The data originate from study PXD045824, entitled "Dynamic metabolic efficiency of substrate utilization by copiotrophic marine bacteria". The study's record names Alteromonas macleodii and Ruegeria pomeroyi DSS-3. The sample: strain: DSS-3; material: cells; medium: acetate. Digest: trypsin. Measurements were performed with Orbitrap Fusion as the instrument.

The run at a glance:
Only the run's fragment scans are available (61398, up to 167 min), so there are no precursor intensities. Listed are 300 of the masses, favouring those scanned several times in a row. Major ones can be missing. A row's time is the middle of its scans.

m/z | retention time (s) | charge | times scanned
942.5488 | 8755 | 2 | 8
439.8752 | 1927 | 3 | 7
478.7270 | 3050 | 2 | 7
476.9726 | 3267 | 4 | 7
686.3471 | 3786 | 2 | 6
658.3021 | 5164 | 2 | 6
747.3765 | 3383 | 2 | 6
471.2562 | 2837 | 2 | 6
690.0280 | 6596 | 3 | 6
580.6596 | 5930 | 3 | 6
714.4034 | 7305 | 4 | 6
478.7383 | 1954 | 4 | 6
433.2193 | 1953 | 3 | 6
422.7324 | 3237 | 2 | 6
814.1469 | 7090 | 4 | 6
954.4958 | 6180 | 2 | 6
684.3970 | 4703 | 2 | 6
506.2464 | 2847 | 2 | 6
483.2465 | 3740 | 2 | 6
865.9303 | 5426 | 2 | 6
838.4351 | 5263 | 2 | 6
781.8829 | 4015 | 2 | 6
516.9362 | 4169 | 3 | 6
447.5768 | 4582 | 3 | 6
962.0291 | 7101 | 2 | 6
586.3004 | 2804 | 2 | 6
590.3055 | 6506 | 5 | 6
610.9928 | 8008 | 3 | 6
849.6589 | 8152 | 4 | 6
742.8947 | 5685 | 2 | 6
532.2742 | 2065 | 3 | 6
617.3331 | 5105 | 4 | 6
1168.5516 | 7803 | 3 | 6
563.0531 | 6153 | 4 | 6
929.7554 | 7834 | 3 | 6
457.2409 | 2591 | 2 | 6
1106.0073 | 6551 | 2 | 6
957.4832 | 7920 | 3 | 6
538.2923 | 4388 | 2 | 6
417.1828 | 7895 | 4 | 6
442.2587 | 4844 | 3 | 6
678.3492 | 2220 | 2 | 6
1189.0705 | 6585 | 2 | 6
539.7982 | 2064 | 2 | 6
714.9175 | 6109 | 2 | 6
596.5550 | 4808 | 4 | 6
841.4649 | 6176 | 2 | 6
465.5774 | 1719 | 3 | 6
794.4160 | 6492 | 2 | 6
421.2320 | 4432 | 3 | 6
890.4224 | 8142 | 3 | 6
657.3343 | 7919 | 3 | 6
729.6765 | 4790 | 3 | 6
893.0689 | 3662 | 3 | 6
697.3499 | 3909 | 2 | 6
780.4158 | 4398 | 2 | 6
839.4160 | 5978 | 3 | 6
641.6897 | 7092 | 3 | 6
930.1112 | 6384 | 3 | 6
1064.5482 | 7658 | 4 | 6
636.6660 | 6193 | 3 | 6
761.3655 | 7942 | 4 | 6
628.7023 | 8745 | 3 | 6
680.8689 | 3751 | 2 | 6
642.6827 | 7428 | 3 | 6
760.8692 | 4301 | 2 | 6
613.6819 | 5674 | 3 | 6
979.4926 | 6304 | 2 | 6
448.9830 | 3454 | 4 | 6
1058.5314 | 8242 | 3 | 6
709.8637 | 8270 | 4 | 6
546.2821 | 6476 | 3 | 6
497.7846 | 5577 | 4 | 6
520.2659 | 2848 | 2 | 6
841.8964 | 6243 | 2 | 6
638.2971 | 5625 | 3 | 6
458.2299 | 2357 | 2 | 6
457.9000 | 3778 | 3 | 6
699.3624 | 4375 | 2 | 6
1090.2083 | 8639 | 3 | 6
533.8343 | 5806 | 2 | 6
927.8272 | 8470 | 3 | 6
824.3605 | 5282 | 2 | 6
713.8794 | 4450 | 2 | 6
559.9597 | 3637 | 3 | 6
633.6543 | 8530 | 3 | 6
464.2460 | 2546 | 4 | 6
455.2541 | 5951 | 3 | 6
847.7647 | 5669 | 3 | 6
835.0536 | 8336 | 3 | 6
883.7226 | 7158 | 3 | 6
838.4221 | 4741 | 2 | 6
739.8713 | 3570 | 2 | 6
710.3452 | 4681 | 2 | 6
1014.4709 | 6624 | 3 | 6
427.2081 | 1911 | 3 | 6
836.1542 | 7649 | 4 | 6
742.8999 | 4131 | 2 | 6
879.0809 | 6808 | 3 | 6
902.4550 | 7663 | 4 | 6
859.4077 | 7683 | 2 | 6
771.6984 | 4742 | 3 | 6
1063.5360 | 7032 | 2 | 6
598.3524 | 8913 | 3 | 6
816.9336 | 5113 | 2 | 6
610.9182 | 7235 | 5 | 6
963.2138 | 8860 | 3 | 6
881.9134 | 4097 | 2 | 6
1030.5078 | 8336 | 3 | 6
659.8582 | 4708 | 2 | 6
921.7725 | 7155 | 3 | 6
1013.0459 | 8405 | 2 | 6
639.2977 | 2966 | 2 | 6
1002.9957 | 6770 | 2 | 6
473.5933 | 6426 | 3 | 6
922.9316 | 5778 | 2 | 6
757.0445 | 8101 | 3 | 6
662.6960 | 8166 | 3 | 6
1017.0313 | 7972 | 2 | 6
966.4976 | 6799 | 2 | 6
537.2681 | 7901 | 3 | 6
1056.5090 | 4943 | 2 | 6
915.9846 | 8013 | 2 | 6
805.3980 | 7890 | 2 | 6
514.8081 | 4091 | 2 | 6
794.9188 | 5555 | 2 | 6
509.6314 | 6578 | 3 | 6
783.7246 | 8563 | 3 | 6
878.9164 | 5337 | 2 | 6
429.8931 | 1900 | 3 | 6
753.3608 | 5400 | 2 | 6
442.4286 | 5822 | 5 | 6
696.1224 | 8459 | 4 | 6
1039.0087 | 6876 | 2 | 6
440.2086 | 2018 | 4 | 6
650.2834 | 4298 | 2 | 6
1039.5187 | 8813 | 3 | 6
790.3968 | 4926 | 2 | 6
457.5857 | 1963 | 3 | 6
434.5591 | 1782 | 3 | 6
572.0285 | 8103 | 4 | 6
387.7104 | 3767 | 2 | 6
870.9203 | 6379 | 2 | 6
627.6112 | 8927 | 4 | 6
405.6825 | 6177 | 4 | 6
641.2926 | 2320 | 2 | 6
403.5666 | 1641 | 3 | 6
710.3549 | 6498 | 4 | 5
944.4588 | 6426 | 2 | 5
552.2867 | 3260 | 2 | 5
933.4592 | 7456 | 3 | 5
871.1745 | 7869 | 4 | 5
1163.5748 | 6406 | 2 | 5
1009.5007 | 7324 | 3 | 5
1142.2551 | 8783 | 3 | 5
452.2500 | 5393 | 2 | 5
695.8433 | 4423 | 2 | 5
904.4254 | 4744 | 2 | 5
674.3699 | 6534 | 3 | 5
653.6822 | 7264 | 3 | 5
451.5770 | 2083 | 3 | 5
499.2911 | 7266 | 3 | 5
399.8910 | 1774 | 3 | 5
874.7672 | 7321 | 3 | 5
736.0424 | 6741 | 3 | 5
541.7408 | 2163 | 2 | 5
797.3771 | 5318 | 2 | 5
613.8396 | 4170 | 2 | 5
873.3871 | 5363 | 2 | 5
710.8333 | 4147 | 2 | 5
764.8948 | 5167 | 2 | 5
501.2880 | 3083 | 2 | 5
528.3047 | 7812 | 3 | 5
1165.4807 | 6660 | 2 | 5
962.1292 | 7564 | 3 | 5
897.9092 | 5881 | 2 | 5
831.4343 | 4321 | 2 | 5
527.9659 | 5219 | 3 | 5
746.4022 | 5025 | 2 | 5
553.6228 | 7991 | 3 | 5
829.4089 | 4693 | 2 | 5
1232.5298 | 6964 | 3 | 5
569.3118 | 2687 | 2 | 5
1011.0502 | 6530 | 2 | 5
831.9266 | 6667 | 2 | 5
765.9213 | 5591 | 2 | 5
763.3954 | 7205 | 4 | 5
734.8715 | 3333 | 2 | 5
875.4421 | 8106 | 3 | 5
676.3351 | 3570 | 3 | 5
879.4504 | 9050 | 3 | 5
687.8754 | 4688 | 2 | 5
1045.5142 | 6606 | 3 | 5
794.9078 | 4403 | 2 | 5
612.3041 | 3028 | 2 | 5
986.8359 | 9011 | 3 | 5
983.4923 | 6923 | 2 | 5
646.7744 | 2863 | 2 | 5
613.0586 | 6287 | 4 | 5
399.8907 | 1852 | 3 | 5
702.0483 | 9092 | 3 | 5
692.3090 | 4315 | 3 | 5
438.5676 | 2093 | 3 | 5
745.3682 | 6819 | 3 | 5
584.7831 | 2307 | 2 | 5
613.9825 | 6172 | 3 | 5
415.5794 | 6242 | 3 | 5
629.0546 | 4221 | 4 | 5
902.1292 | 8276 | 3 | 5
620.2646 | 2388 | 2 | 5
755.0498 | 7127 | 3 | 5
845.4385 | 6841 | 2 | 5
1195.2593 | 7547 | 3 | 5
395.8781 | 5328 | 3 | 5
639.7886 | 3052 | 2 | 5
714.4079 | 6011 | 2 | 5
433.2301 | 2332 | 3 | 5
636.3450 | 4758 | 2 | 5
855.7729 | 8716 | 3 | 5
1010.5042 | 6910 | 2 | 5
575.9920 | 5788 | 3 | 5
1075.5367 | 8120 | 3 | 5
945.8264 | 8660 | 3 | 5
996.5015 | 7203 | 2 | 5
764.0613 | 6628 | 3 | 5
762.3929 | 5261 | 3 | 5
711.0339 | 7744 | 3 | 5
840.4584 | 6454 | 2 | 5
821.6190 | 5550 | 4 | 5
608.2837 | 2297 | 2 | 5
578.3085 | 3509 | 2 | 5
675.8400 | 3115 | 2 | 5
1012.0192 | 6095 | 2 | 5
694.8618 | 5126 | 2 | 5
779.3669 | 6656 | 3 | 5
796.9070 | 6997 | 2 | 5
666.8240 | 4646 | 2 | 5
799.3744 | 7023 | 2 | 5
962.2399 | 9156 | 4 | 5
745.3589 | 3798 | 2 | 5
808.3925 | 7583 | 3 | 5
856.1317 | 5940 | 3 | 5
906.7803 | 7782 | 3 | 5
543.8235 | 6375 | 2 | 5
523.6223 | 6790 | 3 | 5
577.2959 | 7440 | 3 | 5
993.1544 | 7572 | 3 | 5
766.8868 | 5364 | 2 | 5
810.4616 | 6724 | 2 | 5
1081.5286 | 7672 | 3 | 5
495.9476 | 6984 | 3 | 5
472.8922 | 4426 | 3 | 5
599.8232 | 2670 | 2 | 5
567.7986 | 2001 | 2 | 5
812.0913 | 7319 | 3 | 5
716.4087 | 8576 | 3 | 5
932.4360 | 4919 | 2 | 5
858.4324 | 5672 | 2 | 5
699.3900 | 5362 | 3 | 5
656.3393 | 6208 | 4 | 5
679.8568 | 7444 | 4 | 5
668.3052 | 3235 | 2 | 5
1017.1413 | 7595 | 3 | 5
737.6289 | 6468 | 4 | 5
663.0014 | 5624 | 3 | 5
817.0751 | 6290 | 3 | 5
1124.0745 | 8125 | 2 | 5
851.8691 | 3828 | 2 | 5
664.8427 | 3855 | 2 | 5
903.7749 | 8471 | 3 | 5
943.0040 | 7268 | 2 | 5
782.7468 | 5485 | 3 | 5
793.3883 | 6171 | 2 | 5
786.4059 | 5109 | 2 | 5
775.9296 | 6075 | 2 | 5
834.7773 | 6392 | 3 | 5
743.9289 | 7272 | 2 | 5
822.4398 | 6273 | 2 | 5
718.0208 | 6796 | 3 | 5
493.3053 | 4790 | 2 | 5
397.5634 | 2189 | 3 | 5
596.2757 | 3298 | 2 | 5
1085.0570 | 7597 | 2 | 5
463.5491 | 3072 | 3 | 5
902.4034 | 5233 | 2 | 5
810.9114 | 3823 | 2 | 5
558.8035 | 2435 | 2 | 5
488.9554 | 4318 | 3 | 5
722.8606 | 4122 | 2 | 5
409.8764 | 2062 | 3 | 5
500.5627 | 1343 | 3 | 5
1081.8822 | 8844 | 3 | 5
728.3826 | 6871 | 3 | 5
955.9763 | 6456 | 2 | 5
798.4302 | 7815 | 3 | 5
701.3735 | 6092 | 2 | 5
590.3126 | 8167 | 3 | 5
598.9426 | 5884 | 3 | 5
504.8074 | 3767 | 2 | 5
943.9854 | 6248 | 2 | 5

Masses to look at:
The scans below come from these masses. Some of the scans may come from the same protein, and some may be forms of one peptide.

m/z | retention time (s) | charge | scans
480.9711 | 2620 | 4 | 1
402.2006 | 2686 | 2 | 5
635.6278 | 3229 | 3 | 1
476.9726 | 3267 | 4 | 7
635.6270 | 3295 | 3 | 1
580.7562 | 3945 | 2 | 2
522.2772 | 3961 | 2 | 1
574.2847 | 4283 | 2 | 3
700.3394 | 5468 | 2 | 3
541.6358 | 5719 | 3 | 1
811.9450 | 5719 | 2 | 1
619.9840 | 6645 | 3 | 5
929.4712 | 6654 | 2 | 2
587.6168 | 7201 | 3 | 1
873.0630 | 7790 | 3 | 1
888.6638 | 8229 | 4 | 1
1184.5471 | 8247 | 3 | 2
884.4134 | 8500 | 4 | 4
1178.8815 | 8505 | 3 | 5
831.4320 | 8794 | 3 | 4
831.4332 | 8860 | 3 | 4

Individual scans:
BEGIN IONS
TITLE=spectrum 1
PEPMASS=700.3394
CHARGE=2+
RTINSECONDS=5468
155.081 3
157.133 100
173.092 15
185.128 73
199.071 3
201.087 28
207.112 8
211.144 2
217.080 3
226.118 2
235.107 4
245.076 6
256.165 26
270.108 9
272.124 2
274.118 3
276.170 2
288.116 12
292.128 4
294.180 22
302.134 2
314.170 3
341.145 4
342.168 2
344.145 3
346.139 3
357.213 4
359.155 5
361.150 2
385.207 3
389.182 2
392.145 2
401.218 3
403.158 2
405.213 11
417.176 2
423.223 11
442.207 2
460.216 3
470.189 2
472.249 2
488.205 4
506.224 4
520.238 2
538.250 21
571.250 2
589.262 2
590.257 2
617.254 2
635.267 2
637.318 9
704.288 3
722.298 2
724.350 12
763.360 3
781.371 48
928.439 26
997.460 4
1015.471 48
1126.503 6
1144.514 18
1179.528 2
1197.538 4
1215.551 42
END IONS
Proposed peptides: {"AIAESFGSVDEFK": "99%"}
Protein: Superoxide dismutase (sodB, Q5LQZ2)
Identified fragments: a2 = 157.133, internal AE-28 = 173.092, b2 = 185.128, internal ES-18 = 199.071, internal AE = 201.087, internal SF-28 = 207.112, internal ES = 217.080, internal SF = 235.107, internal DE = 245.076, b3 = 256.165, internal AES-18 = 270.108, internal SFG-18 = 274.118, y2-18 = 276.170, internal AES = 288.116, internal SFG = 292.128, y2 = 294.180, internal SVD = 302.134, internal IAE = 314.170, internal VDE = 344.145, a4 = 357.213, internal GSVD = 359.155, b4 = 385.207, internal DEF = 392.145, y3-18 = 405.213, y3 = 423.223, y4-18 = 520.238, y4 = 538.250, y5 = 637.318, y6 = 724.350, b8 = 763.360, y7 = 781.371, y8 = 928.439, y9-18 = 997.460, y9 = 1015.471, y10-18 = 1126.503, y10 = 1144.514, y11-18 = 1197.538, y11 = 1215.551

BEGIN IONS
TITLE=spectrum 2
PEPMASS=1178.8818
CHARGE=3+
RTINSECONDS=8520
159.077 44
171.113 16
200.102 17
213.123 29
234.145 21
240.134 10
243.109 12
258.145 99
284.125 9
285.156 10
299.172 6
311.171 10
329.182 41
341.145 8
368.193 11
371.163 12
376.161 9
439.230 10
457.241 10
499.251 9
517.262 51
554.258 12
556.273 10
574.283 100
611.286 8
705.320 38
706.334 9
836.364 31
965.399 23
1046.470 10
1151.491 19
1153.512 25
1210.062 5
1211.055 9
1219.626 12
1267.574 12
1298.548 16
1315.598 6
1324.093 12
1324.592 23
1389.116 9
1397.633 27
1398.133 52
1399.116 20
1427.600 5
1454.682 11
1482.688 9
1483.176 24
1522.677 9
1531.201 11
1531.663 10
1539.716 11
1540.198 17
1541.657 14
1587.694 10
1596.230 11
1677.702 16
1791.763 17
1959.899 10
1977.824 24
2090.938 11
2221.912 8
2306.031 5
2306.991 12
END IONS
Proposed peptides: {"SAVAQNGIFNNISQLWNHNQFWEMMGPGESK": "99%"}
Protein: Superoxide dismutase (sodB, Q5LQZ2)
Identified fragments: b2 = 159.077, internal AV = 171.113, internal AQ = 200.102, y2 = 234.145, b3-18 = 240.134, internal QN = 243.109, b3 = 258.145, internal PGE = 284.125, internal NGI = 285.156, internal VAQ = 299.172, b4-18 = 311.171, b4 = 329.182, internal GPGE = 341.145, internal FNN = 376.161, b5-18 = 439.230, b5 = 457.241, y5-18 = 499.251, y5 = 517.262, b6-17 = 554.258, y6-18 = 556.273, y6 = 574.283, b7-17 = 611.286, y7 = 705.320, y8 = 836.364, y9 = 965.399, y10 = 1151.491, y19^2+ = 1153.512, y20^2+ = 1210.062, y11 = 1298.548, y22-17^2+ = 1315.598, y22^2+ = 1324.093, y22^2+ isotope = 1324.592, y23-17^2+ = 1389.116, y23^2+ = 1397.633, y23^2+ isotope = 1398.133, y25^2+ = 1482.688, y26-17^2+ = 1531.201, y26^2+ = 1539.716, y14 = 1677.702, y15 = 1791.763, y16 = 1977.824, y17 = 2090.938, y19 = 2306.031

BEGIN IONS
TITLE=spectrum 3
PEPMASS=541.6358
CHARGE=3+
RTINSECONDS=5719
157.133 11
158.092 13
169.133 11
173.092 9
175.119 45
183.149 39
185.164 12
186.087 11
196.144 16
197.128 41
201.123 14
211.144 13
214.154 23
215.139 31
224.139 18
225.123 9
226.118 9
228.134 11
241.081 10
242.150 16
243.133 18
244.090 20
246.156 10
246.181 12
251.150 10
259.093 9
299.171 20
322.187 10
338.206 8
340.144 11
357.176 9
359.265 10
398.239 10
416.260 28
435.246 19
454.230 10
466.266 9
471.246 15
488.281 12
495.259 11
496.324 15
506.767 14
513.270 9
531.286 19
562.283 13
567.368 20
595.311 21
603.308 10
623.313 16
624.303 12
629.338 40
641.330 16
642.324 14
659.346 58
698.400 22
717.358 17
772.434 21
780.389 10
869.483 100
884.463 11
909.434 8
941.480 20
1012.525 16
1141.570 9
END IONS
Proposed peptides: {"QGIVDQIPIQDIQR": "90%"}
Protein: DUF304 domain-containing protein (SPO0491a, V5UYV7)
Identified fragments: a2 = 158.092, y1 = 175.119, b2 = 186.087, b3 = 299.171, internal DQI = 357.176, b4 = 398.239, y3 = 416.260, y7^2+ = 435.246, internal DQIP = 454.230, b5-18 = 495.259, b5 = 513.270, y4 = 531.286, b6-18 = 623.313, b6-17 = 624.303, b6 = 641.330, y5-17 = 642.324, y5 = 659.346, y6 = 772.434, y7 = 869.483
Probably mixed in: QLIEEAGGEMAHLVK (3+), giving b2 = 242.150, y2 = 246.181, y3 = 359.265, y4 = 496.324, y6 = 698.400, y8 = 884.463, y9 = 941.480, y10 = 1012.525, y11 = 1141.570

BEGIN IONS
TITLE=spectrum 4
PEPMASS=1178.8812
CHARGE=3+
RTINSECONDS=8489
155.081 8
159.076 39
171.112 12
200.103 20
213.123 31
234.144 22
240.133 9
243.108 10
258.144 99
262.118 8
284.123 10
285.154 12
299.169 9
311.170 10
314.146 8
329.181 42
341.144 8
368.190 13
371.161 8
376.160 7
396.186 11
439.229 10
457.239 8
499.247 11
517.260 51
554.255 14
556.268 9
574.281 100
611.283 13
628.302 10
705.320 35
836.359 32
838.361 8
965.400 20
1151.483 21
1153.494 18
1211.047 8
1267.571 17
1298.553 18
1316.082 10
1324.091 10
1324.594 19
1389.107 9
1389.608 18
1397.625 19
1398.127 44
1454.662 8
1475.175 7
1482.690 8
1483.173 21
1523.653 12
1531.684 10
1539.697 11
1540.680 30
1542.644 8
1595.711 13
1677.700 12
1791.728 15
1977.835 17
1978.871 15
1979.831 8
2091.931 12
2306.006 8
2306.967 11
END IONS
The same precursor as scan 2. Recurring here: that scan's y10, y11, y14, y16, y19, y22^2+, y23^2+ and y26^2+.
Proposed peptides: {"SAVAQNGIFNNISQLWNHNQFWEMMGPGESK": "99%"}
Protein: Superoxide dismutase (sodB, Q5LQZ2)
Identified fragments: internal GP = 155.081, b2 = 159.076, internal AV = 171.112, internal AQ = 200.103, y2 = 234.144, b3-18 = 240.133, internal QN = 243.108, b3 = 258.144, internal FN = 262.118, internal PGE = 284.123, internal NGI = 285.154, internal VAQ = 299.169, b4-18 = 311.170, internal AQN = 314.146, b4 = 329.181, internal GPGE = 341.144, internal FNN = 376.160, b5-18 = 439.229, b5 = 457.239, y5-18 = 499.247, y5 = 517.260, b6-17 = 554.255, y6-18 = 556.268, y6 = 574.281, b7 = 628.302, y7 = 705.320, y8 = 836.359, y9 = 965.400, y10 = 1151.483, y11 = 1298.553, y22^2+ = 1324.091, y22^2+ isotope = 1324.594, y23-17^2+ = 1389.107, y23-17^2+ isotope = 1389.608, y23^2+ = 1397.625, y23^2+ isotope = 1398.127, y26^2+ = 1539.697, y14 = 1677.700, y16 = 1977.835, y19 = 2306.006

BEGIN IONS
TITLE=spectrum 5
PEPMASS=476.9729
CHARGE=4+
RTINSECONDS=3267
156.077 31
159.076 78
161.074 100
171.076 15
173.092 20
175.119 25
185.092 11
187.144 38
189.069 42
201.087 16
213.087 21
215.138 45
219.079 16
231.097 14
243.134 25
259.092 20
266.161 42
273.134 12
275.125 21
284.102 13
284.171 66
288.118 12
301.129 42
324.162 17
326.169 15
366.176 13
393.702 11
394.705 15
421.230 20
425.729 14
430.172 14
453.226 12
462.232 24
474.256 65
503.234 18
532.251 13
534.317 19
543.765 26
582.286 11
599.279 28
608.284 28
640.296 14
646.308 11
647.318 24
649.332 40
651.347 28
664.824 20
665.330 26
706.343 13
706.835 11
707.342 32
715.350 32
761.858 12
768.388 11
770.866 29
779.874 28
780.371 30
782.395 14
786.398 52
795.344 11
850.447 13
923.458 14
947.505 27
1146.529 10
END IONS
Proposed peptides: {"GMSAETLEYHHDLHHK": "99%"}
Protein: Superoxide dismutase (sodB, Q5LQZ2)
Identified fragments: a2 = 161.074, b2 = 189.069, y2-18 = 266.161, y2 = 284.171, internal SAE = 288.118, internal HDL = 366.176, y6^2+ = 393.702, y3 = 421.230, internal EYH = 430.172, y7-18^2+ = 453.226, y7^2+ = 462.232, internal HHDL = 503.234, y4 = 534.317, y8^2+ = 543.765, y9-18^2+ = 599.279, y9^2+ = 608.284, y10^2+ = 664.824, y10^2+ isotope = 665.330, y11-18^2+ = 706.343, y11-17^2+ = 706.835, y11^2+ = 715.350, y6-18 = 768.388, y12-18^2+ = 770.866, y12^2+ = 779.874, y12^2+ isotope = 780.371, y6 = 786.398, y7 = 923.458

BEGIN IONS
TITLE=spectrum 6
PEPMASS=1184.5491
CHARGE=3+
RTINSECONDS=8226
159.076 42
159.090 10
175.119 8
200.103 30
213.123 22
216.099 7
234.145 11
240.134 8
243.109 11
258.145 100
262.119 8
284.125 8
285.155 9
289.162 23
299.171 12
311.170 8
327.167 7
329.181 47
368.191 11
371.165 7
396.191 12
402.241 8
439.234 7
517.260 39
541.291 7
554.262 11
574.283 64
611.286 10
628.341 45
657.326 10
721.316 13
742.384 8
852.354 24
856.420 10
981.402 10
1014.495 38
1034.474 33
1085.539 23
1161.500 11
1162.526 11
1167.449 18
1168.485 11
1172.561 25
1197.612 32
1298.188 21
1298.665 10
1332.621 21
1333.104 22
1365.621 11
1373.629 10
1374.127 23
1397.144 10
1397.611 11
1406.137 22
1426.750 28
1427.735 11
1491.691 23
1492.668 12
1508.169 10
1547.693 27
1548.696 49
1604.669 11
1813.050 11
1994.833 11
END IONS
Proposed peptides: {"SAVAQNGIFNNISQLWNHNQFWEMM[+15.9949]GPGESK selected as M+1": "85%"}
Protein: Superoxide dismutase (sodB, Q5LQZ2)
Identified fragments: b2 = 159.076, immonium W = 159.090, y2 = 234.145, b3-18 = 240.134, b3 = 258.145, internal PGE = 284.125, internal NGI = 285.155, internal VAQ = 299.171, b4-18 = 311.170, b4 = 329.181, internal AQNG = 371.165, b5-18 = 439.234, y5 = 517.260, b6-17 = 554.262, y6 = 574.283, y7 = 721.316, y8 = 852.354, y9 = 981.402, y19^2+ = 1161.500, y26^2+ = 1547.693

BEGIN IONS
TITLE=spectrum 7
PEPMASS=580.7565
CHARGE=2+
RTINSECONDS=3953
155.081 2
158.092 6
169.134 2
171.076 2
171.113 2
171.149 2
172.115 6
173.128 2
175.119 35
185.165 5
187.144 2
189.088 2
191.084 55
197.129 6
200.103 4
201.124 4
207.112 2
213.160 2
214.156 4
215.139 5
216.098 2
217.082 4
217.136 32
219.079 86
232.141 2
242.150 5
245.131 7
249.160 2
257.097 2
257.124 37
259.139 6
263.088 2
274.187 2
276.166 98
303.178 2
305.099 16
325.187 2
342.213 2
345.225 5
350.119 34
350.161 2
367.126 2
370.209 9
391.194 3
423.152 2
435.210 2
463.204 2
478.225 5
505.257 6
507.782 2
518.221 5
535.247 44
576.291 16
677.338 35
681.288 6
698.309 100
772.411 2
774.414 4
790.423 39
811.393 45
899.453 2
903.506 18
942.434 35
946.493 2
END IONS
Proposed peptides: {"SMMIYGSDTR": "99%"}
Protein: DUF304 domain-containing protein (SPO0491a, V5UYV7)
Identified fragments: y1-17 = 158.092, y1 = 175.119, internal DT-28 = 189.088, a2 = 191.084, internal DT = 217.082, internal MI-28 = 217.136, b2 = 219.079, internal MI = 245.131, y2-17 = 259.139, internal MM = 263.088, y2 = 276.166, b3 = 350.119, y3 = 391.194, internal YGSD = 423.152, a4 = 435.210, b4 = 463.204, y4 = 478.225, y5-17 = 518.221, y5 = 535.247, y6-17 = 681.288, y6 = 698.309, y7 = 811.393, y8 = 942.434

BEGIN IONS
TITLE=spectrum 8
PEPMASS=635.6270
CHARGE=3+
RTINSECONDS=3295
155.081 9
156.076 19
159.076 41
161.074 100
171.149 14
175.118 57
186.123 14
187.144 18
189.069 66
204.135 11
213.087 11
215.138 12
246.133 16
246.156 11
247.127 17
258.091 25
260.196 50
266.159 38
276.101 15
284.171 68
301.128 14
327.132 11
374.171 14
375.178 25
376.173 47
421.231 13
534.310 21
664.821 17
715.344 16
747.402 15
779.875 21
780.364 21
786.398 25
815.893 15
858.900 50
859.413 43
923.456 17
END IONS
Same neutral mass as scan 5, at another charge and at about the same time. The peaks in common include scan 5's y2, y3, y4, y6, y7, y10^2+, y11^2+ and y12^2+.
Proposed peptides: {"GMSAETLEYHHDLHHK": "99%"}
Protein: Superoxide dismutase (sodB, Q5LQZ2)
Identified fragments: internal SA = 159.076, a2 = 161.074, internal TL-28 = 187.144, b2 = 189.069, internal TL = 215.138, b3-18 = 258.091, y2-18 = 266.159, b3 = 276.101, y2 = 284.171, internal YH = 301.128, y3 = 421.231, y4 = 534.310, y10^2+ = 664.821, y11^2+ = 715.344, y12^2+ = 779.875, y6 = 786.398, y14^2+ = 858.900, y7 = 923.456

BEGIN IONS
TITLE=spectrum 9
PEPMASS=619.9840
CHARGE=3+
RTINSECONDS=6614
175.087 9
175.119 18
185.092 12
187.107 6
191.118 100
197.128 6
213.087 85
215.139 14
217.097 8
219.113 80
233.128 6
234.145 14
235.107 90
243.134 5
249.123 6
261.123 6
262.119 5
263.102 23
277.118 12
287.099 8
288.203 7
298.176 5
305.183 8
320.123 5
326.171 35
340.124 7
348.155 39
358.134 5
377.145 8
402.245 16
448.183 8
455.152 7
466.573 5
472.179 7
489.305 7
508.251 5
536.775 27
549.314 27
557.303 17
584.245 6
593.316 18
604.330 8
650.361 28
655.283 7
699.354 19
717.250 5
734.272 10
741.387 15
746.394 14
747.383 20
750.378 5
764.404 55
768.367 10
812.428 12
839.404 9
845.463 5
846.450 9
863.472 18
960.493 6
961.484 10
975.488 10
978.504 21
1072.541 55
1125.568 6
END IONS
Proposed peptides: {"AFELPDLPYAHDALASK": "99%"}
Protein: Superoxide dismutase (sodB, Q5LQZ2)
Identified fragments: a2 = 191.118, b2 = 219.113, y2 = 234.145, y3 = 305.183, internal LPD = 326.171, b3 = 348.155, y5 = 489.305, y10^2+ = 536.775, internal PYAHD = 584.245, y11^2+ = 593.316, y6 = 604.330, internal PYAHDA = 655.283, y13^2+ = 699.354, y7 = 741.387, y14-17^2+ = 747.383, y8 = 812.428, y9 = 975.488, y10 = 1072.541
Probably mixed in: DFGGAGNDFDVNTFNLR (3+), giving y1 = 175.119, b2 = 263.102, y2 = 288.203, b3 = 320.123, b4 = 377.145, y3 = 402.245, b5 = 448.183, y4 = 549.314, y5 = 650.361, b8 = 734.272, y6 = 764.404, y7 = 863.472, y8 = 978.504, y9 = 1125.568

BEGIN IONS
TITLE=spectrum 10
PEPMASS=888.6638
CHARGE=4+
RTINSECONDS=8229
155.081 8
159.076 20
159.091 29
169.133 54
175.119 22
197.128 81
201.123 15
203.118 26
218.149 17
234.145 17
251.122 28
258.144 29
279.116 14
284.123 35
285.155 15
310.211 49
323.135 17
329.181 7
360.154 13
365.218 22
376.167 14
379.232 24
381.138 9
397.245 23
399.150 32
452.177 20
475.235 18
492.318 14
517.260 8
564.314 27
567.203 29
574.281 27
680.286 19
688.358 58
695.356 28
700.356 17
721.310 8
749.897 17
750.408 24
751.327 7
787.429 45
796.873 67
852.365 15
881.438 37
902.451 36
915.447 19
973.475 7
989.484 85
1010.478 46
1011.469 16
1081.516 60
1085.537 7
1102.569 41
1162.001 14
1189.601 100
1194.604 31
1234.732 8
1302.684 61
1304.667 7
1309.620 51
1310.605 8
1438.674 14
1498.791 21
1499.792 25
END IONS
Proposed peptides: {"SAVAQNGIFNNISQLWNHNQFWEMM[+15.9949]GPGESK selected as M+1": "40%", "SAVAQNGIFNNISQLWNHNQFWEM[+15.9949]MGPGESK selected as M+1": "15%", "SAVAQNGIFNNISQLWNHN[+0.9840]QFWEMM[+15.9949]GPGESK": "10%", "SAVAQNGIFNNISQLWN[+0.9840]HNQFWEMM[+15.9949]GPGESK": "10%"}
Protein: Superoxide dismutase (sodB, Q5LQZ2), if the peptide is right
Identified fragments (top candidate): b2 = 159.076, immonium W = 159.091, y2 = 234.145, b3 = 258.144, b4 = 329.181, y5 = 517.260, y6 = 574.281, y7 = 721.310, b18-17^2+ = 989.484

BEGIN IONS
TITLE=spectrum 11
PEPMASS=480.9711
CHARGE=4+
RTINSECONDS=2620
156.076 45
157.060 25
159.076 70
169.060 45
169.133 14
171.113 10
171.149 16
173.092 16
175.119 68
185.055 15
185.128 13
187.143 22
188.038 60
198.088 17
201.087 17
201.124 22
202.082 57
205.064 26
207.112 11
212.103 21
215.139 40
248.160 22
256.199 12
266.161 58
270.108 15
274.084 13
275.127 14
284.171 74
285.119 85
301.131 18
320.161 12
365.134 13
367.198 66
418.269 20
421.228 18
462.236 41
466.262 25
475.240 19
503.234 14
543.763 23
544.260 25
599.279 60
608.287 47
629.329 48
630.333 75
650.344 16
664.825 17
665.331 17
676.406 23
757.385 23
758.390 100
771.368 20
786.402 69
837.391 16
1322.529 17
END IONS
Relative to scan 5, this peptide measures about 15.99 Da heavier. Shared peaks include that scan's y2, y3, y6, y7^2+, y8^2+, y9^2+ and y10^2+. Shifted by that mass: that scan's b2 to 205.064.
Proposed peptides: {"GM[+15.9949]SAETLEYHHDLHHK": "99%"}
Protein: Superoxide dismutase (sodB, Q5LQZ2)
Identified fragments: b2 = 205.064, y2-18 = 266.161, b3-18 = 274.084, y2 = 284.171, y3 = 421.228, y7^2+ = 462.236, internal HHDL = 503.234, y8^2+ = 543.763, y8^2+ isotope = 544.260, y9-18^2+ = 599.279, y9^2+ = 608.287, y10^2+ = 664.825, y10^2+ isotope = 665.331, y12-17^2+ = 771.368, y6 = 786.402

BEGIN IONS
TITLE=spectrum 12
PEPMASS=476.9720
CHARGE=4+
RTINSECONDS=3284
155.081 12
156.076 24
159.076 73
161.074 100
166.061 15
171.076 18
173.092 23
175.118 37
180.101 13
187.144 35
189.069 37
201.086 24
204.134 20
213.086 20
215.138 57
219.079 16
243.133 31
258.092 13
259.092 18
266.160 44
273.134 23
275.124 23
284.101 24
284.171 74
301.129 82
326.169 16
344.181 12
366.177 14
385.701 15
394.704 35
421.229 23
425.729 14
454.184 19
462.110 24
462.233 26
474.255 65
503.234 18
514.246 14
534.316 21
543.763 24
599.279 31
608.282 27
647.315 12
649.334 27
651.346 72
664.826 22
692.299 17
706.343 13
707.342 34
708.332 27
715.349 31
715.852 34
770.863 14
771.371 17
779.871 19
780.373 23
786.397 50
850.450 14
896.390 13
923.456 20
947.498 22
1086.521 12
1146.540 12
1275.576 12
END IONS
The same neutral mass as scan 8, at another charge and at about the same time. Shared peaks include scan 8's y2, y3, y4, y6, y7, y10^2+, y11^2+ and y12^2+.
Proposed peptides: {"GMSAETLEYHHDLHHK": "99%"}
Protein: Superoxide dismutase (sodB, Q5LQZ2)
Identified fragments: a2 = 161.074, b2 = 189.069, b3-18 = 258.092, y2-18 = 266.160, y2 = 284.171, internal ETL-18 = 326.169, internal ETL = 344.181, internal HDL = 366.177, y3 = 421.229, y7^2+ = 462.233, internal HHDL = 503.234, y4 = 534.316, y8^2+ = 543.763, y9-18^2+ = 599.279, y9^2+ = 608.282, y5 = 649.334, y10^2+ = 664.826, y11-18^2+ = 706.343, y11^2+ = 715.349, y11^2+ isotope = 715.852, y12-18^2+ = 770.863, y12-18^2+ isotope = 771.371, y12^2+ = 779.871, y12^2+ isotope = 780.373, y6 = 786.397, y7 = 923.456, y8 = 1086.521

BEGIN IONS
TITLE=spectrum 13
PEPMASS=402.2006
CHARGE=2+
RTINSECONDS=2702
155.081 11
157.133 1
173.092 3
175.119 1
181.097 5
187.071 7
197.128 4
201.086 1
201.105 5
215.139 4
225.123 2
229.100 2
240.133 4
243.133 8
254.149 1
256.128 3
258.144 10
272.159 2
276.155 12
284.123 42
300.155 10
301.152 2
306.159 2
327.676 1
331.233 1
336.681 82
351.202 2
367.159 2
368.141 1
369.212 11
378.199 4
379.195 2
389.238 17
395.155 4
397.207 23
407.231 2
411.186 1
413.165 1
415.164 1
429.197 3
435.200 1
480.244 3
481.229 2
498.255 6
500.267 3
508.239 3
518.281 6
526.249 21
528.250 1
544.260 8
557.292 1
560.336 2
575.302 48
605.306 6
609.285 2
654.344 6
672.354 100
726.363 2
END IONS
Proposed peptides: {"MPGELEK": "99%"}
Protein: Superoxide dismutase (sodB, Q5LQZ2)
Identified fragments: internal PG = 155.081, internal GE = 187.071, a2 = 201.105, internal EL-28 = 215.139, internal EL-18 = 225.123, b2 = 229.100, internal EL = 243.133, y2-18 = 258.144, y2 = 276.155, internal PGE = 284.123, internal GEL = 300.155, y6-18^2+ = 327.676, y6^2+ = 336.681, y3 = 389.238, internal PGEL = 397.207, b4 = 415.164, internal GELE = 429.197, y4-18 = 500.267, y4 = 518.281, internal PGELE = 526.249, b5 = 528.250, y5-18 = 557.292, y5 = 575.302, y6-18 = 654.344, y6 = 672.354

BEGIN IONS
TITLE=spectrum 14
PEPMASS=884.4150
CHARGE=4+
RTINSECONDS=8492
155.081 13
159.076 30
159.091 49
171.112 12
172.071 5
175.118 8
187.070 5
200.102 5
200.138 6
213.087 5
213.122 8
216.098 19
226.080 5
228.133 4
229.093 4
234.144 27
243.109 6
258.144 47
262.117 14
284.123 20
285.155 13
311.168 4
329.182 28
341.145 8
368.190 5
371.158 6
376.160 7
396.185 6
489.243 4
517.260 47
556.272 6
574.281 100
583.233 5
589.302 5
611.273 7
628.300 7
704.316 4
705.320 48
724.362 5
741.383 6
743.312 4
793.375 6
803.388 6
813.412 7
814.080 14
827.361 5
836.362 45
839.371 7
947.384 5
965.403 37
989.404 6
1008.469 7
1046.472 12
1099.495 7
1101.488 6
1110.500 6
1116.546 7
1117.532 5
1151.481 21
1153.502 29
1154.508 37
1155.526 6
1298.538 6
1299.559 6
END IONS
The same neutral mass as scan 2, in a different charge state and at about the same time. The peaks in common include scan 2's y5, y6, y7, y8, y9, y10, y11 and y19^2+.
Proposed peptides: {"SAVAQNGIFNNISQLWNHNQFWEMMGPGESK": "99%"}
Protein: Superoxide dismutase (sodB, Q5LQZ2)
Identified fragments: internal GP = 155.081, b2 = 159.076, immonium W = 159.091, internal AV = 171.112, internal NG = 172.071, internal GE = 187.070, internal AQ = 200.102, internal NI-28 = 200.138, internal SQ = 216.098, internal NI = 228.133, internal NN = 229.093, y2 = 234.144, internal QN = 243.109, b3 = 258.144, internal FN = 262.117, internal PGE = 284.123, internal NGI = 285.155, b4-18 = 311.168, b4 = 329.182, internal GPGE = 341.145, internal PGES = 371.158, internal FNN = 376.160, internal IFNN = 489.243, y5 = 517.260, y6-18 = 556.272, y6 = 574.281, b7-17 = 611.273, b7 = 628.300, y7 = 705.320, b8-17 = 724.362, b8 = 741.383, y8 = 836.362, y9-18 = 947.384, y9 = 965.403, y18-17^2+ = 1101.488, b11 = 1116.546, y10 = 1151.481, y19^2+ = 1153.502, y11 = 1298.538

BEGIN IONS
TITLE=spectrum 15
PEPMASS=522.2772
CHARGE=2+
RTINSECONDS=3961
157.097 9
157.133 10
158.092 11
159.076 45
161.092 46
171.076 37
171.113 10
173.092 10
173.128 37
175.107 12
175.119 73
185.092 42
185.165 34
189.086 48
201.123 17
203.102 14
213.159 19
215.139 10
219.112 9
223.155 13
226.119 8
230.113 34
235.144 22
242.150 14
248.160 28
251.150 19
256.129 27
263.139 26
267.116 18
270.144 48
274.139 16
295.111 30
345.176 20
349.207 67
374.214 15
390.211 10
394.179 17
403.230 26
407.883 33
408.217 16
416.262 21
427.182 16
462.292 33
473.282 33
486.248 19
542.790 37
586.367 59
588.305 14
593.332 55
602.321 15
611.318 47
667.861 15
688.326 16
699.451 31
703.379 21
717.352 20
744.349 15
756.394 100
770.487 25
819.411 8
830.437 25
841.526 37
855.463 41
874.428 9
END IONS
Proposed peptides: {"STVYMITTK": "99%"}
Protein: DUF304 domain-containing protein (SPO0491a, V5UYV7)
Identified fragments: a2 = 161.092, b2-18 = 171.076, b2 = 189.086, y2 = 248.160, b3-18 = 270.144, y3 = 349.207, internal VYM = 394.179, y4 = 462.292, y5 = 593.332, y6 = 756.394, y7 = 855.463

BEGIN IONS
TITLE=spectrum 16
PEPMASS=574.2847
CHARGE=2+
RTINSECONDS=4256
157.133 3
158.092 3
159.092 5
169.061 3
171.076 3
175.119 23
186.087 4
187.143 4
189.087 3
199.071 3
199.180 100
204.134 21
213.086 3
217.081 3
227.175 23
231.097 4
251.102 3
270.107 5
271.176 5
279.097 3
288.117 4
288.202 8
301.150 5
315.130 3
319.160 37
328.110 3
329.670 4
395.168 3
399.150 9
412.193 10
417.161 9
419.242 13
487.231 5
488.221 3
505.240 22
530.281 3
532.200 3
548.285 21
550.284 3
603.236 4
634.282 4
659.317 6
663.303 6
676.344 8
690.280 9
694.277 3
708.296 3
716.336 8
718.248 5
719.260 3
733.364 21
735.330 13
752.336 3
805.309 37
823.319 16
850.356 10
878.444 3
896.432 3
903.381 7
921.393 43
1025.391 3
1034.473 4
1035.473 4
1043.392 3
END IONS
Proposed peptides: {"LIADTEWDGK": "99%"}
Protein: Superoxide dismutase (sodB, Q5LQZ2)
Identified fragments: immonium W = 159.092, a2 = 199.180, y2 = 204.134, internal TE-18 = 213.086, b2 = 227.175, internal TE = 231.097, internal ADT-18 = 270.107, internal ADT = 288.117, y3-18 = 301.150, y3 = 319.160, internal ADTE = 417.161, y4-18 = 487.231, y4 = 505.240, internal DTEW = 532.200, y5 = 634.282, y6 = 735.330, y7 = 850.356, y8-18 = 903.381, y8 = 921.393, y9 = 1034.473, y9 isotope = 1035.473
Probably mixed in: ESGRYDDYGQEMLR (3+), giving y1 = 175.119, b2 = 217.081, y2 = 288.202, y3 = 419.242, y4 = 548.285, y5 = 676.344, b6 = 708.296, y6 = 733.364, b7 = 823.319, y7 = 896.432

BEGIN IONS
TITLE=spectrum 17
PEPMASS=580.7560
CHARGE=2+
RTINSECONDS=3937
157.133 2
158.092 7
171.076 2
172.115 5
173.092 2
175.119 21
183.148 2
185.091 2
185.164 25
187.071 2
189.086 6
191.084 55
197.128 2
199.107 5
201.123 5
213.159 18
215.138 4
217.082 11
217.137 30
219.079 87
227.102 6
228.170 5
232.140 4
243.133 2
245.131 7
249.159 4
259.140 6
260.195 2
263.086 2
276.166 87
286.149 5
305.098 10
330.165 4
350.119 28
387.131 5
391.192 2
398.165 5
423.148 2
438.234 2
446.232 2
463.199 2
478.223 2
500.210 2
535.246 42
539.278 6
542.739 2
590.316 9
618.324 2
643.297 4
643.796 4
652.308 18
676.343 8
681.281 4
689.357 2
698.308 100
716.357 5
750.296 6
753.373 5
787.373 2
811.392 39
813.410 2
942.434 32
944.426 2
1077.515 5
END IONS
Same precursor as scan 7 and at about the same time. The peaks in common include scan 7's y1, y2, y3, y4, y5, y6, y7 and y8.
Proposed peptides: {"SMMIYGSDTR": "99%"}
Protein: DUF304 domain-containing protein (SPO0491a, V5UYV7)
Identified fragments: y1-17 = 158.092, y1 = 175.119, internal DT-28 = 189.086, a2 = 191.084, internal DT = 217.082, internal MI-28 = 217.137, b2 = 219.079, internal MI = 245.131, y2-17 = 259.140, internal MM = 263.086, y2 = 276.166, b3 = 350.119, y3 = 391.192, internal YGSD = 423.148, b4 = 463.199, y4 = 478.223, y5 = 535.246, y6-17 = 681.281, y6 = 698.308, y7 = 811.392, y8 = 942.434
Probably mixed in: VLVKPEC[+57.0215]LQHTGSFK (3+), giving b2 = 213.159, y4 = 438.234, y5 = 539.278, y6 = 676.343, y9 = 1077.515

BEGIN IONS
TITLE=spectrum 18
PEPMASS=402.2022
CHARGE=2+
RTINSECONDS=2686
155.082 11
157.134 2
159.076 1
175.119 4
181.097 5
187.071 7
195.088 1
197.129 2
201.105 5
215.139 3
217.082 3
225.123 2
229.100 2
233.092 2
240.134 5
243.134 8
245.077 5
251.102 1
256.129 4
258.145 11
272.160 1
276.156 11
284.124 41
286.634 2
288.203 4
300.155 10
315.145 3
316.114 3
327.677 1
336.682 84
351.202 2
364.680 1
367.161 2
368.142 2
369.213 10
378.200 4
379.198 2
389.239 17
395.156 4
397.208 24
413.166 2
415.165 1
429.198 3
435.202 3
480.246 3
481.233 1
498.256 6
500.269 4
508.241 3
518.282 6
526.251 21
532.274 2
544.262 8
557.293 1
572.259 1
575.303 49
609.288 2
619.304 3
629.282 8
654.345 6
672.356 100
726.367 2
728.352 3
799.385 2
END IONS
The same precursor as scan 13 and at about the same time. Recurring here: that scan's b2, b4, y2, y3, y4, y5, y6 and y6^2+.
Proposed peptides: {"MPGELEK": "99%"}
Protein: Superoxide dismutase (sodB, Q5LQZ2)
Identified fragments: internal PG = 155.082, internal GE-28 = 159.076, internal GE = 187.071, a2 = 201.105, internal EL-28 = 215.139, internal EL-18 = 225.123, b2 = 229.100, internal EL = 243.134, y2-18 = 258.145, y2 = 276.156, internal PGE = 284.124, internal GEL = 300.155, y6-18^2+ = 327.677, y6^2+ = 336.682, y3 = 389.239, internal PGEL = 397.208, b4 = 415.165, internal GELE = 429.198, y4-18 = 500.269, y4 = 518.282, internal PGELE = 526.251, y5-18 = 557.293, y5 = 575.303, y6-18 = 654.345, y6 = 672.356

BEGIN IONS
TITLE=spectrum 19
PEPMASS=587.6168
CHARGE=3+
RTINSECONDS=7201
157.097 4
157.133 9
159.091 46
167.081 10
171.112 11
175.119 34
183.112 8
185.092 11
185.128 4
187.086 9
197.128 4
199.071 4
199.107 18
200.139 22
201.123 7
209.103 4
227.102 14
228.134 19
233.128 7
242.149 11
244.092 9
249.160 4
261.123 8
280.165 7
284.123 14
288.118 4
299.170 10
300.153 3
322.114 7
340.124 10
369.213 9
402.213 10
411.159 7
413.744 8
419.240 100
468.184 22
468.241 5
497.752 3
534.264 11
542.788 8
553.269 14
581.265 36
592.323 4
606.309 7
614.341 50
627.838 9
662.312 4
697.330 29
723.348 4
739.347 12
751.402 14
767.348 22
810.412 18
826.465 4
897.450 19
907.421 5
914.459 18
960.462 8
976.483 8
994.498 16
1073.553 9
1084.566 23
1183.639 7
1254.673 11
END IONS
Proposed peptides: {"SDHAGLWPSLYDPFR": "99%"}
Protein: Heat shock protein (SPO_PG037, F6IBE1)
Identified fragments: internal PS-28 = 157.097, immonium W = 159.091, internal PS-18 = 167.081, internal GL = 171.112, y1 = 175.119, internal SL-18 = 183.112, internal PS = 185.092, internal SL = 201.123, internal HA = 209.103, internal AGL = 242.149, b3-18 = 322.114, b3 = 340.124, y3-17 = 402.213, b4 = 411.159, y3 = 419.240, b5 = 468.184, y8^2+ = 497.752, y4 = 534.264, a6 = 553.269, b6 = 581.265, y5 = 697.330, a7 = 739.347, b7 = 767.348, y6 = 810.412, y7 = 897.450, y8-18 = 976.483, y8 = 994.498
Probably mixed in: NLATDLAPEGIAVGIYHPGWVR (4+), giving b2 = 228.134, b3 = 299.170, y5 = 614.341, y6 = 751.402, y7 = 914.459, y9 = 1084.566, y10 = 1183.639, y11 = 1254.673

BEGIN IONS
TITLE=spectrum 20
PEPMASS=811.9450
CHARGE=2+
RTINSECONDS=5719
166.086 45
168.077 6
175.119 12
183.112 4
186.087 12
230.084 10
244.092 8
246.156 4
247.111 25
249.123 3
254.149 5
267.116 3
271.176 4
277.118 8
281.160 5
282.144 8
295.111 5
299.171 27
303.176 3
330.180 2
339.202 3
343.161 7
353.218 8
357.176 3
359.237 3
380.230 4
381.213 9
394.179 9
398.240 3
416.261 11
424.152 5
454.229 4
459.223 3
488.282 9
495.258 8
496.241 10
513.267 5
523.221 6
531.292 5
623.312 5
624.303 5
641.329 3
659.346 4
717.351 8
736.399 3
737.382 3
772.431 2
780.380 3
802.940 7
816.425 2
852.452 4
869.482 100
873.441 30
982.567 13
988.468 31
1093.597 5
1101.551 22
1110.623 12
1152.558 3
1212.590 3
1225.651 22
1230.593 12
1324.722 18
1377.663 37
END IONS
The same neutral mass as scan 3, at another charge and at about the same time. Shared peaks include scan 3's b5, b6, y1, y3, y4, y5, y6 and y7.
Proposed peptides: {"QGIVDQIPIQDIQR": "99%"}
Protein: DUF304 domain-containing protein (SPO0491a, V5UYV7)
Identified fragments: b2-18 = 168.077, y1 = 175.119, b2 = 186.087, internal DQ = 244.092, a3 = 271.176, b3-18 = 281.160, b3-17 = 282.144, b3 = 299.171, y2 = 303.176, internal QIP = 339.202, internal VDQ = 343.161, internal DQI = 357.176, b4-18 = 380.230, b4-17 = 381.213, b4 = 398.240, y3 = 416.261, internal DQIP = 454.229, b5-18 = 495.258, b5-17 = 496.241, b5 = 513.267, y4 = 531.292, b6-18 = 623.312, b6-17 = 624.303, b6 = 641.329, y5 = 659.346, b7-18 = 736.399, b7-17 = 737.382, y6 = 772.431, p-18^2+ = 802.940, y7-17 = 852.452, y7 = 869.482, y8 = 982.567, y9-17 = 1093.597, y9 = 1110.623, y10 = 1225.651, y11 = 1324.722

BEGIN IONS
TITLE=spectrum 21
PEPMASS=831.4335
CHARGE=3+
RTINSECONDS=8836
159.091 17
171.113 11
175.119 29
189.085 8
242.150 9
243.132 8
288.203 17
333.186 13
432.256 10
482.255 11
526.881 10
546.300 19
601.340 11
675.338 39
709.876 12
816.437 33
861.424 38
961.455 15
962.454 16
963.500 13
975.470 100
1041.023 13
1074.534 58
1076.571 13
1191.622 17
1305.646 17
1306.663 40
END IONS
Proposed peptides: {"RPAYLTNFLDNLVNWENVASR": "90%"}
Protein: Superoxide dismutase (sodB, Q5LQZ2)
Identified fragments: immonium W = 159.091, internal VA = 171.113, y1 = 175.119, y3 = 333.186, y4 = 432.256, b8^2+ = 482.255, y5 = 546.300, b5 = 601.340, y6 = 675.338, b12^2+ = 709.876, b7 = 816.437, y7 = 861.424, b8 = 963.500, y8 = 975.470, y9 = 1074.534, b9 = 1076.571, b10 = 1191.622, b11 = 1305.646

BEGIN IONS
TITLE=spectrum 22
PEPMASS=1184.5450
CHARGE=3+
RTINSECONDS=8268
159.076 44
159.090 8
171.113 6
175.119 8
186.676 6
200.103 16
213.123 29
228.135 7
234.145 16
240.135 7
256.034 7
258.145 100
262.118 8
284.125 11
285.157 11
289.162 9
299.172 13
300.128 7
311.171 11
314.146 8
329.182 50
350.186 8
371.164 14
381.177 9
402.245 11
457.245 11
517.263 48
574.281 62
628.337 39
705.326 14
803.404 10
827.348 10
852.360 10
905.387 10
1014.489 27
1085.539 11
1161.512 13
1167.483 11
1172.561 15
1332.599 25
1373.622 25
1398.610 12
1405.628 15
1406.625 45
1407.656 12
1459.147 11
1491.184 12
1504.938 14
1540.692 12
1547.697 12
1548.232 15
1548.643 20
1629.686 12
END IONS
Proposed peptides: {"SAVAQNGIFNNISQLWNHNQFWEM[+15.9949]MGPGESK selected as M+1": "70%", "SAVAQN[+0.9840]GIFNNISQLWNHNQFWEM[+15.9949]MGPGESK": "10%"}
The 1 Da shift has two readings: isotope or deamidation.
Protein: Superoxide dismutase (sodB, Q5LQZ2)
Identified fragments (top candidate): b2 = 159.076, immonium W = 159.090, internal AV = 171.113, internal AQ = 200.103, internal NI = 228.135, y2 = 234.145, b3-18 = 240.135, b3 = 258.145, internal FN = 262.118, internal PGE = 284.125, internal NGI = 285.157, internal VAQ = 299.172, internal QNG = 300.128, b4-18 = 311.171, internal AQN = 314.146, b4 = 329.182, b5 = 457.245, y5 = 517.263, y6 = 574.281, y7 = 705.326, y8 = 852.360, y19^2+ = 1161.512, y10 = 1167.483, y23-64^2+ = 1373.622, y23^2+ = 1405.628, y26^2+ = 1547.697

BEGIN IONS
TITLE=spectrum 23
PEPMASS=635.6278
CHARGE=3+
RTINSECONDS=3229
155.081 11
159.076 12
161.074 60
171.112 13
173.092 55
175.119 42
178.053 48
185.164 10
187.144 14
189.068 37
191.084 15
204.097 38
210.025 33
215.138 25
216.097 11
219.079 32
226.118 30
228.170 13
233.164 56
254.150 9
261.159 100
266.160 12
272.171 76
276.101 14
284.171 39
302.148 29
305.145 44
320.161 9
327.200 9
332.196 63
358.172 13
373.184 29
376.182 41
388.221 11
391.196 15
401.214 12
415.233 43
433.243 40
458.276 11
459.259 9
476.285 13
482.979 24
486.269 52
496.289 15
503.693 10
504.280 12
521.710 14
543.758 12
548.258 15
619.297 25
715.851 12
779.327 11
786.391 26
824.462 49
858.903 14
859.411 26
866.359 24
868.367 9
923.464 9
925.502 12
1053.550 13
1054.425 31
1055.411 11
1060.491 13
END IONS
The same neutral mass as scan 5, at another charge. Shared peaks include scan 5's b2, y2, y6, y7 and y8^2+.
Proposed peptides: {"GMSAETLEYHHDLHHK": "90%"}
Protein: Superoxide dismutase (sodB, Q5LQZ2)
Identified fragments: a2 = 161.074, b2 = 189.068, y2-18 = 266.160, b3 = 276.101, y2 = 284.171, y8^2+ = 543.758, y6 = 786.391, y14^2+ = 858.903, y14^2+ isotope = 859.411, y7 = 923.464

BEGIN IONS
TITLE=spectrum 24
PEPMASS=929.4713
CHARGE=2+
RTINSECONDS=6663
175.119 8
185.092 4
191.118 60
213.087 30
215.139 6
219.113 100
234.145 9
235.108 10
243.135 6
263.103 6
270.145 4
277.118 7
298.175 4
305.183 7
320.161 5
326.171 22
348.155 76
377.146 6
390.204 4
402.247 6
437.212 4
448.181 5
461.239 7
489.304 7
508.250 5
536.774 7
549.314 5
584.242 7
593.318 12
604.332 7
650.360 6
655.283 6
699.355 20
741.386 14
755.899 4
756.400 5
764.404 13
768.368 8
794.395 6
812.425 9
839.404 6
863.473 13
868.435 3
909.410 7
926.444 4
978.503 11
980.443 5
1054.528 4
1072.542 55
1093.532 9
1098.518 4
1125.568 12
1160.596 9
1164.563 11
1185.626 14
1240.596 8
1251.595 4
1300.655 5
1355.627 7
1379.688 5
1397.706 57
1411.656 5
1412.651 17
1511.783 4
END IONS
Same neutral mass as scan 9, in a different charge state. Recurring here: that scan's y5, y6, y7, y8, y10, y10^2+, y11^2+ and y13^2+.
Proposed peptides: {"AFELPDLPYAHDALASK": "99%"}
Protein: Superoxide dismutase (sodB, Q5LQZ2)
Identified fragments: internal PD-28 = 185.092, a2 = 191.118, internal PD = 213.087, internal EL-28 = 215.139, b2 = 219.113, y2 = 234.145, internal YA = 235.108, internal EL = 243.135, internal FE = 277.118, y3 = 305.183, a3 = 320.161, internal LPD = 326.171, b3 = 348.155, internal FEL = 390.204, internal HDAL = 437.212, b4 = 461.239, y5 = 489.304, y10^2+ = 536.774, internal PYAHD = 584.242, y11^2+ = 593.318, y6 = 604.332, internal PYAHDA = 655.283, y13^2+ = 699.355, y7 = 741.386, y14^2+ = 755.899, y14^2+ isotope = 756.400, y8 = 812.425, y10-18 = 1054.528, y10 = 1072.542, y11 = 1185.626, y12 = 1300.655, y13-18 = 1379.688, y13 = 1397.706

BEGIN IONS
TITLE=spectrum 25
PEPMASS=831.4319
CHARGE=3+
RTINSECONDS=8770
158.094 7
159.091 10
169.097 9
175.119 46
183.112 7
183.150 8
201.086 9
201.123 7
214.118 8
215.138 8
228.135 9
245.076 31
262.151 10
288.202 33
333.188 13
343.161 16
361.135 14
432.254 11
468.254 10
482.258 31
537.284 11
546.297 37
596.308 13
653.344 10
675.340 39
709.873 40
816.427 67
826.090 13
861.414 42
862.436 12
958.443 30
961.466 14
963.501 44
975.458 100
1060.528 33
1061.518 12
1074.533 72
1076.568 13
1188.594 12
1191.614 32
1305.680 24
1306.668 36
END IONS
Same precursor as scan 21. Shared peaks include scan 21's y1, y3, y4, y5, y6, y7, y8 and y9.
Proposed peptides: {"RPAYLTNFLDNLVNWENVASR": "90%"}
Protein: Superoxide dismutase (sodB, Q5LQZ2)
Identified fragments: y1-17 = 158.094, immonium W = 159.091, internal PA = 169.097, y1 = 175.119, internal VN = 214.118, internal LT = 215.138, internal NL = 228.135, y2 = 262.151, y3 = 333.188, internal LDN = 343.161, y4 = 432.254, b8^2+ = 482.258, y5 = 546.297, b10^2+ = 596.308, y6 = 675.340, b12^2+ = 709.873, b7 = 816.427, y7 = 861.414, y8-17 = 958.443, b8 = 963.501, y8 = 975.458, y9 = 1074.533, b9 = 1076.568, b10 = 1191.614

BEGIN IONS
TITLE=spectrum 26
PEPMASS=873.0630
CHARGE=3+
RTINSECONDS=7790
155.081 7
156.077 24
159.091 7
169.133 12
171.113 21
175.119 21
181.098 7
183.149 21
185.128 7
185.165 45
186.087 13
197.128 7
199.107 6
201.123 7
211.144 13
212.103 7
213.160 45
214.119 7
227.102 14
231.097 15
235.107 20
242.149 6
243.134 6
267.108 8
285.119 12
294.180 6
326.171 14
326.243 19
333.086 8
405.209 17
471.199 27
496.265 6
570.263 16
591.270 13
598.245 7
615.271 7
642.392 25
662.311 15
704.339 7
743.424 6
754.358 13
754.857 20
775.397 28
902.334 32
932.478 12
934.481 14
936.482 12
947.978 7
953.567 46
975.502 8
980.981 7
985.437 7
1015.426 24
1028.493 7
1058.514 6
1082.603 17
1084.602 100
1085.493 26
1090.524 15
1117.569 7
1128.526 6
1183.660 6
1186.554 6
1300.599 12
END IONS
Proposed peptides: {"TENGVNPLC[+57.0215]FGQTALLGC[+57.0215]DVWEH": "99%"}
Protein: Superoxide dismutase (sodB, Q5LQZ2)
Identified fragments: y1 = 156.077, immonium W = 159.091, b2 = 231.097, y2-18 = 267.108, y2 = 285.119, internal GC[+57.0215]D = 333.086, y3 = 471.199, y4 = 570.263, y10-18^2+ = 591.270, b6-17 = 598.245, b6 = 615.271, y7 = 902.334, b9 = 985.437, y8 = 1015.426, y9 = 1128.526, y11 = 1300.599

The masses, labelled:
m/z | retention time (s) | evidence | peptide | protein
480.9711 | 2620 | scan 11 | GM[+15.9949]SAETLEYHHDLHHK | sodB
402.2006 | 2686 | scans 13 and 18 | MPGELEK | sodB
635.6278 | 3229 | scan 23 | GMSAETLEYHHDLHHK | sodB
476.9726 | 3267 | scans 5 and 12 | GMSAETLEYHHDLHHK | sodB
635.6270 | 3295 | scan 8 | GMSAETLEYHHDLHHK | sodB
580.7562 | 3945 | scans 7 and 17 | SMMIYGSDTR | DUF304 domain-containing protein (V5UYV7)
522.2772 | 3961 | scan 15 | STVYMITTK | DUF304 domain-containing protein (V5UYV7)
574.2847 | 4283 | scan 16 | LIADTEWDGK | sodB
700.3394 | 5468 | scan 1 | AIAESFGSVDEFK | sodB
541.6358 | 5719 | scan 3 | QGIVDQIPIQDIQR | DUF304 domain-containing protein (V5UYV7)
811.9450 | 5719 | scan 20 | QGIVDQIPIQDIQR | DUF304 domain-containing protein (V5UYV7)
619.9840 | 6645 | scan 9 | AFELPDLPYAHDALASK | sodB
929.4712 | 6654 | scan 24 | AFELPDLPYAHDALASK | sodB
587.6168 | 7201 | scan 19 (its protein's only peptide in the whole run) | SDHAGLWPSLYDPFR | Heat shock protein (F6IBE1) (rests on one peptide)
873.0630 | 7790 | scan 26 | TENGVNPLC[+57.0215]FGQTALLGC[+57.0215]DVWEH | sodB
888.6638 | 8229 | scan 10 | SAVAQNGIFNNISQLWNHNQFWEMM[+15.9949]GPGESK selected as M+1 (only a guess) | sodB, if the peptide is right
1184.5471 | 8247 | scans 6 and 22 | SAVAQNGIFNNISQLWNHNQFWEMM[+15.9949]GPGESK selected as M+1 | sodB
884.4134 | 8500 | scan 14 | SAVAQNGIFNNISQLWNHNQFWEMMGPGESK | sodB
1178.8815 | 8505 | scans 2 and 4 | SAVAQNGIFNNISQLWNHNQFWEMMGPGESK | sodB
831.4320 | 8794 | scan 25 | RPAYLTNFLDNLVNWENVASR | sodB
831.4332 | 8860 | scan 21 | RPAYLTNFLDNLVNWENVASR | sodB

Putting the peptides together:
- Scans 1, 2, 4, 5, 6, 8, 9, 11, 12, 13, 14, 16, 18, 21, 22, 23, 24, 25 and 26: 8 peptides of Superoxide dismutase (sodB, Q5LQZ2). These scans cover residues 2-34, 43-52, 65-115, 146-168 and 178-198 of its 199 residues. Scan 10 may belong here too.
- Scans 3, 7, 15, 17 and 20: 3 peptides of DUF304 domain-containing protein (SPO0491a, V5UYV7). These scans cover residues 53-61, 69-82 and 89-98 of its 121 residues.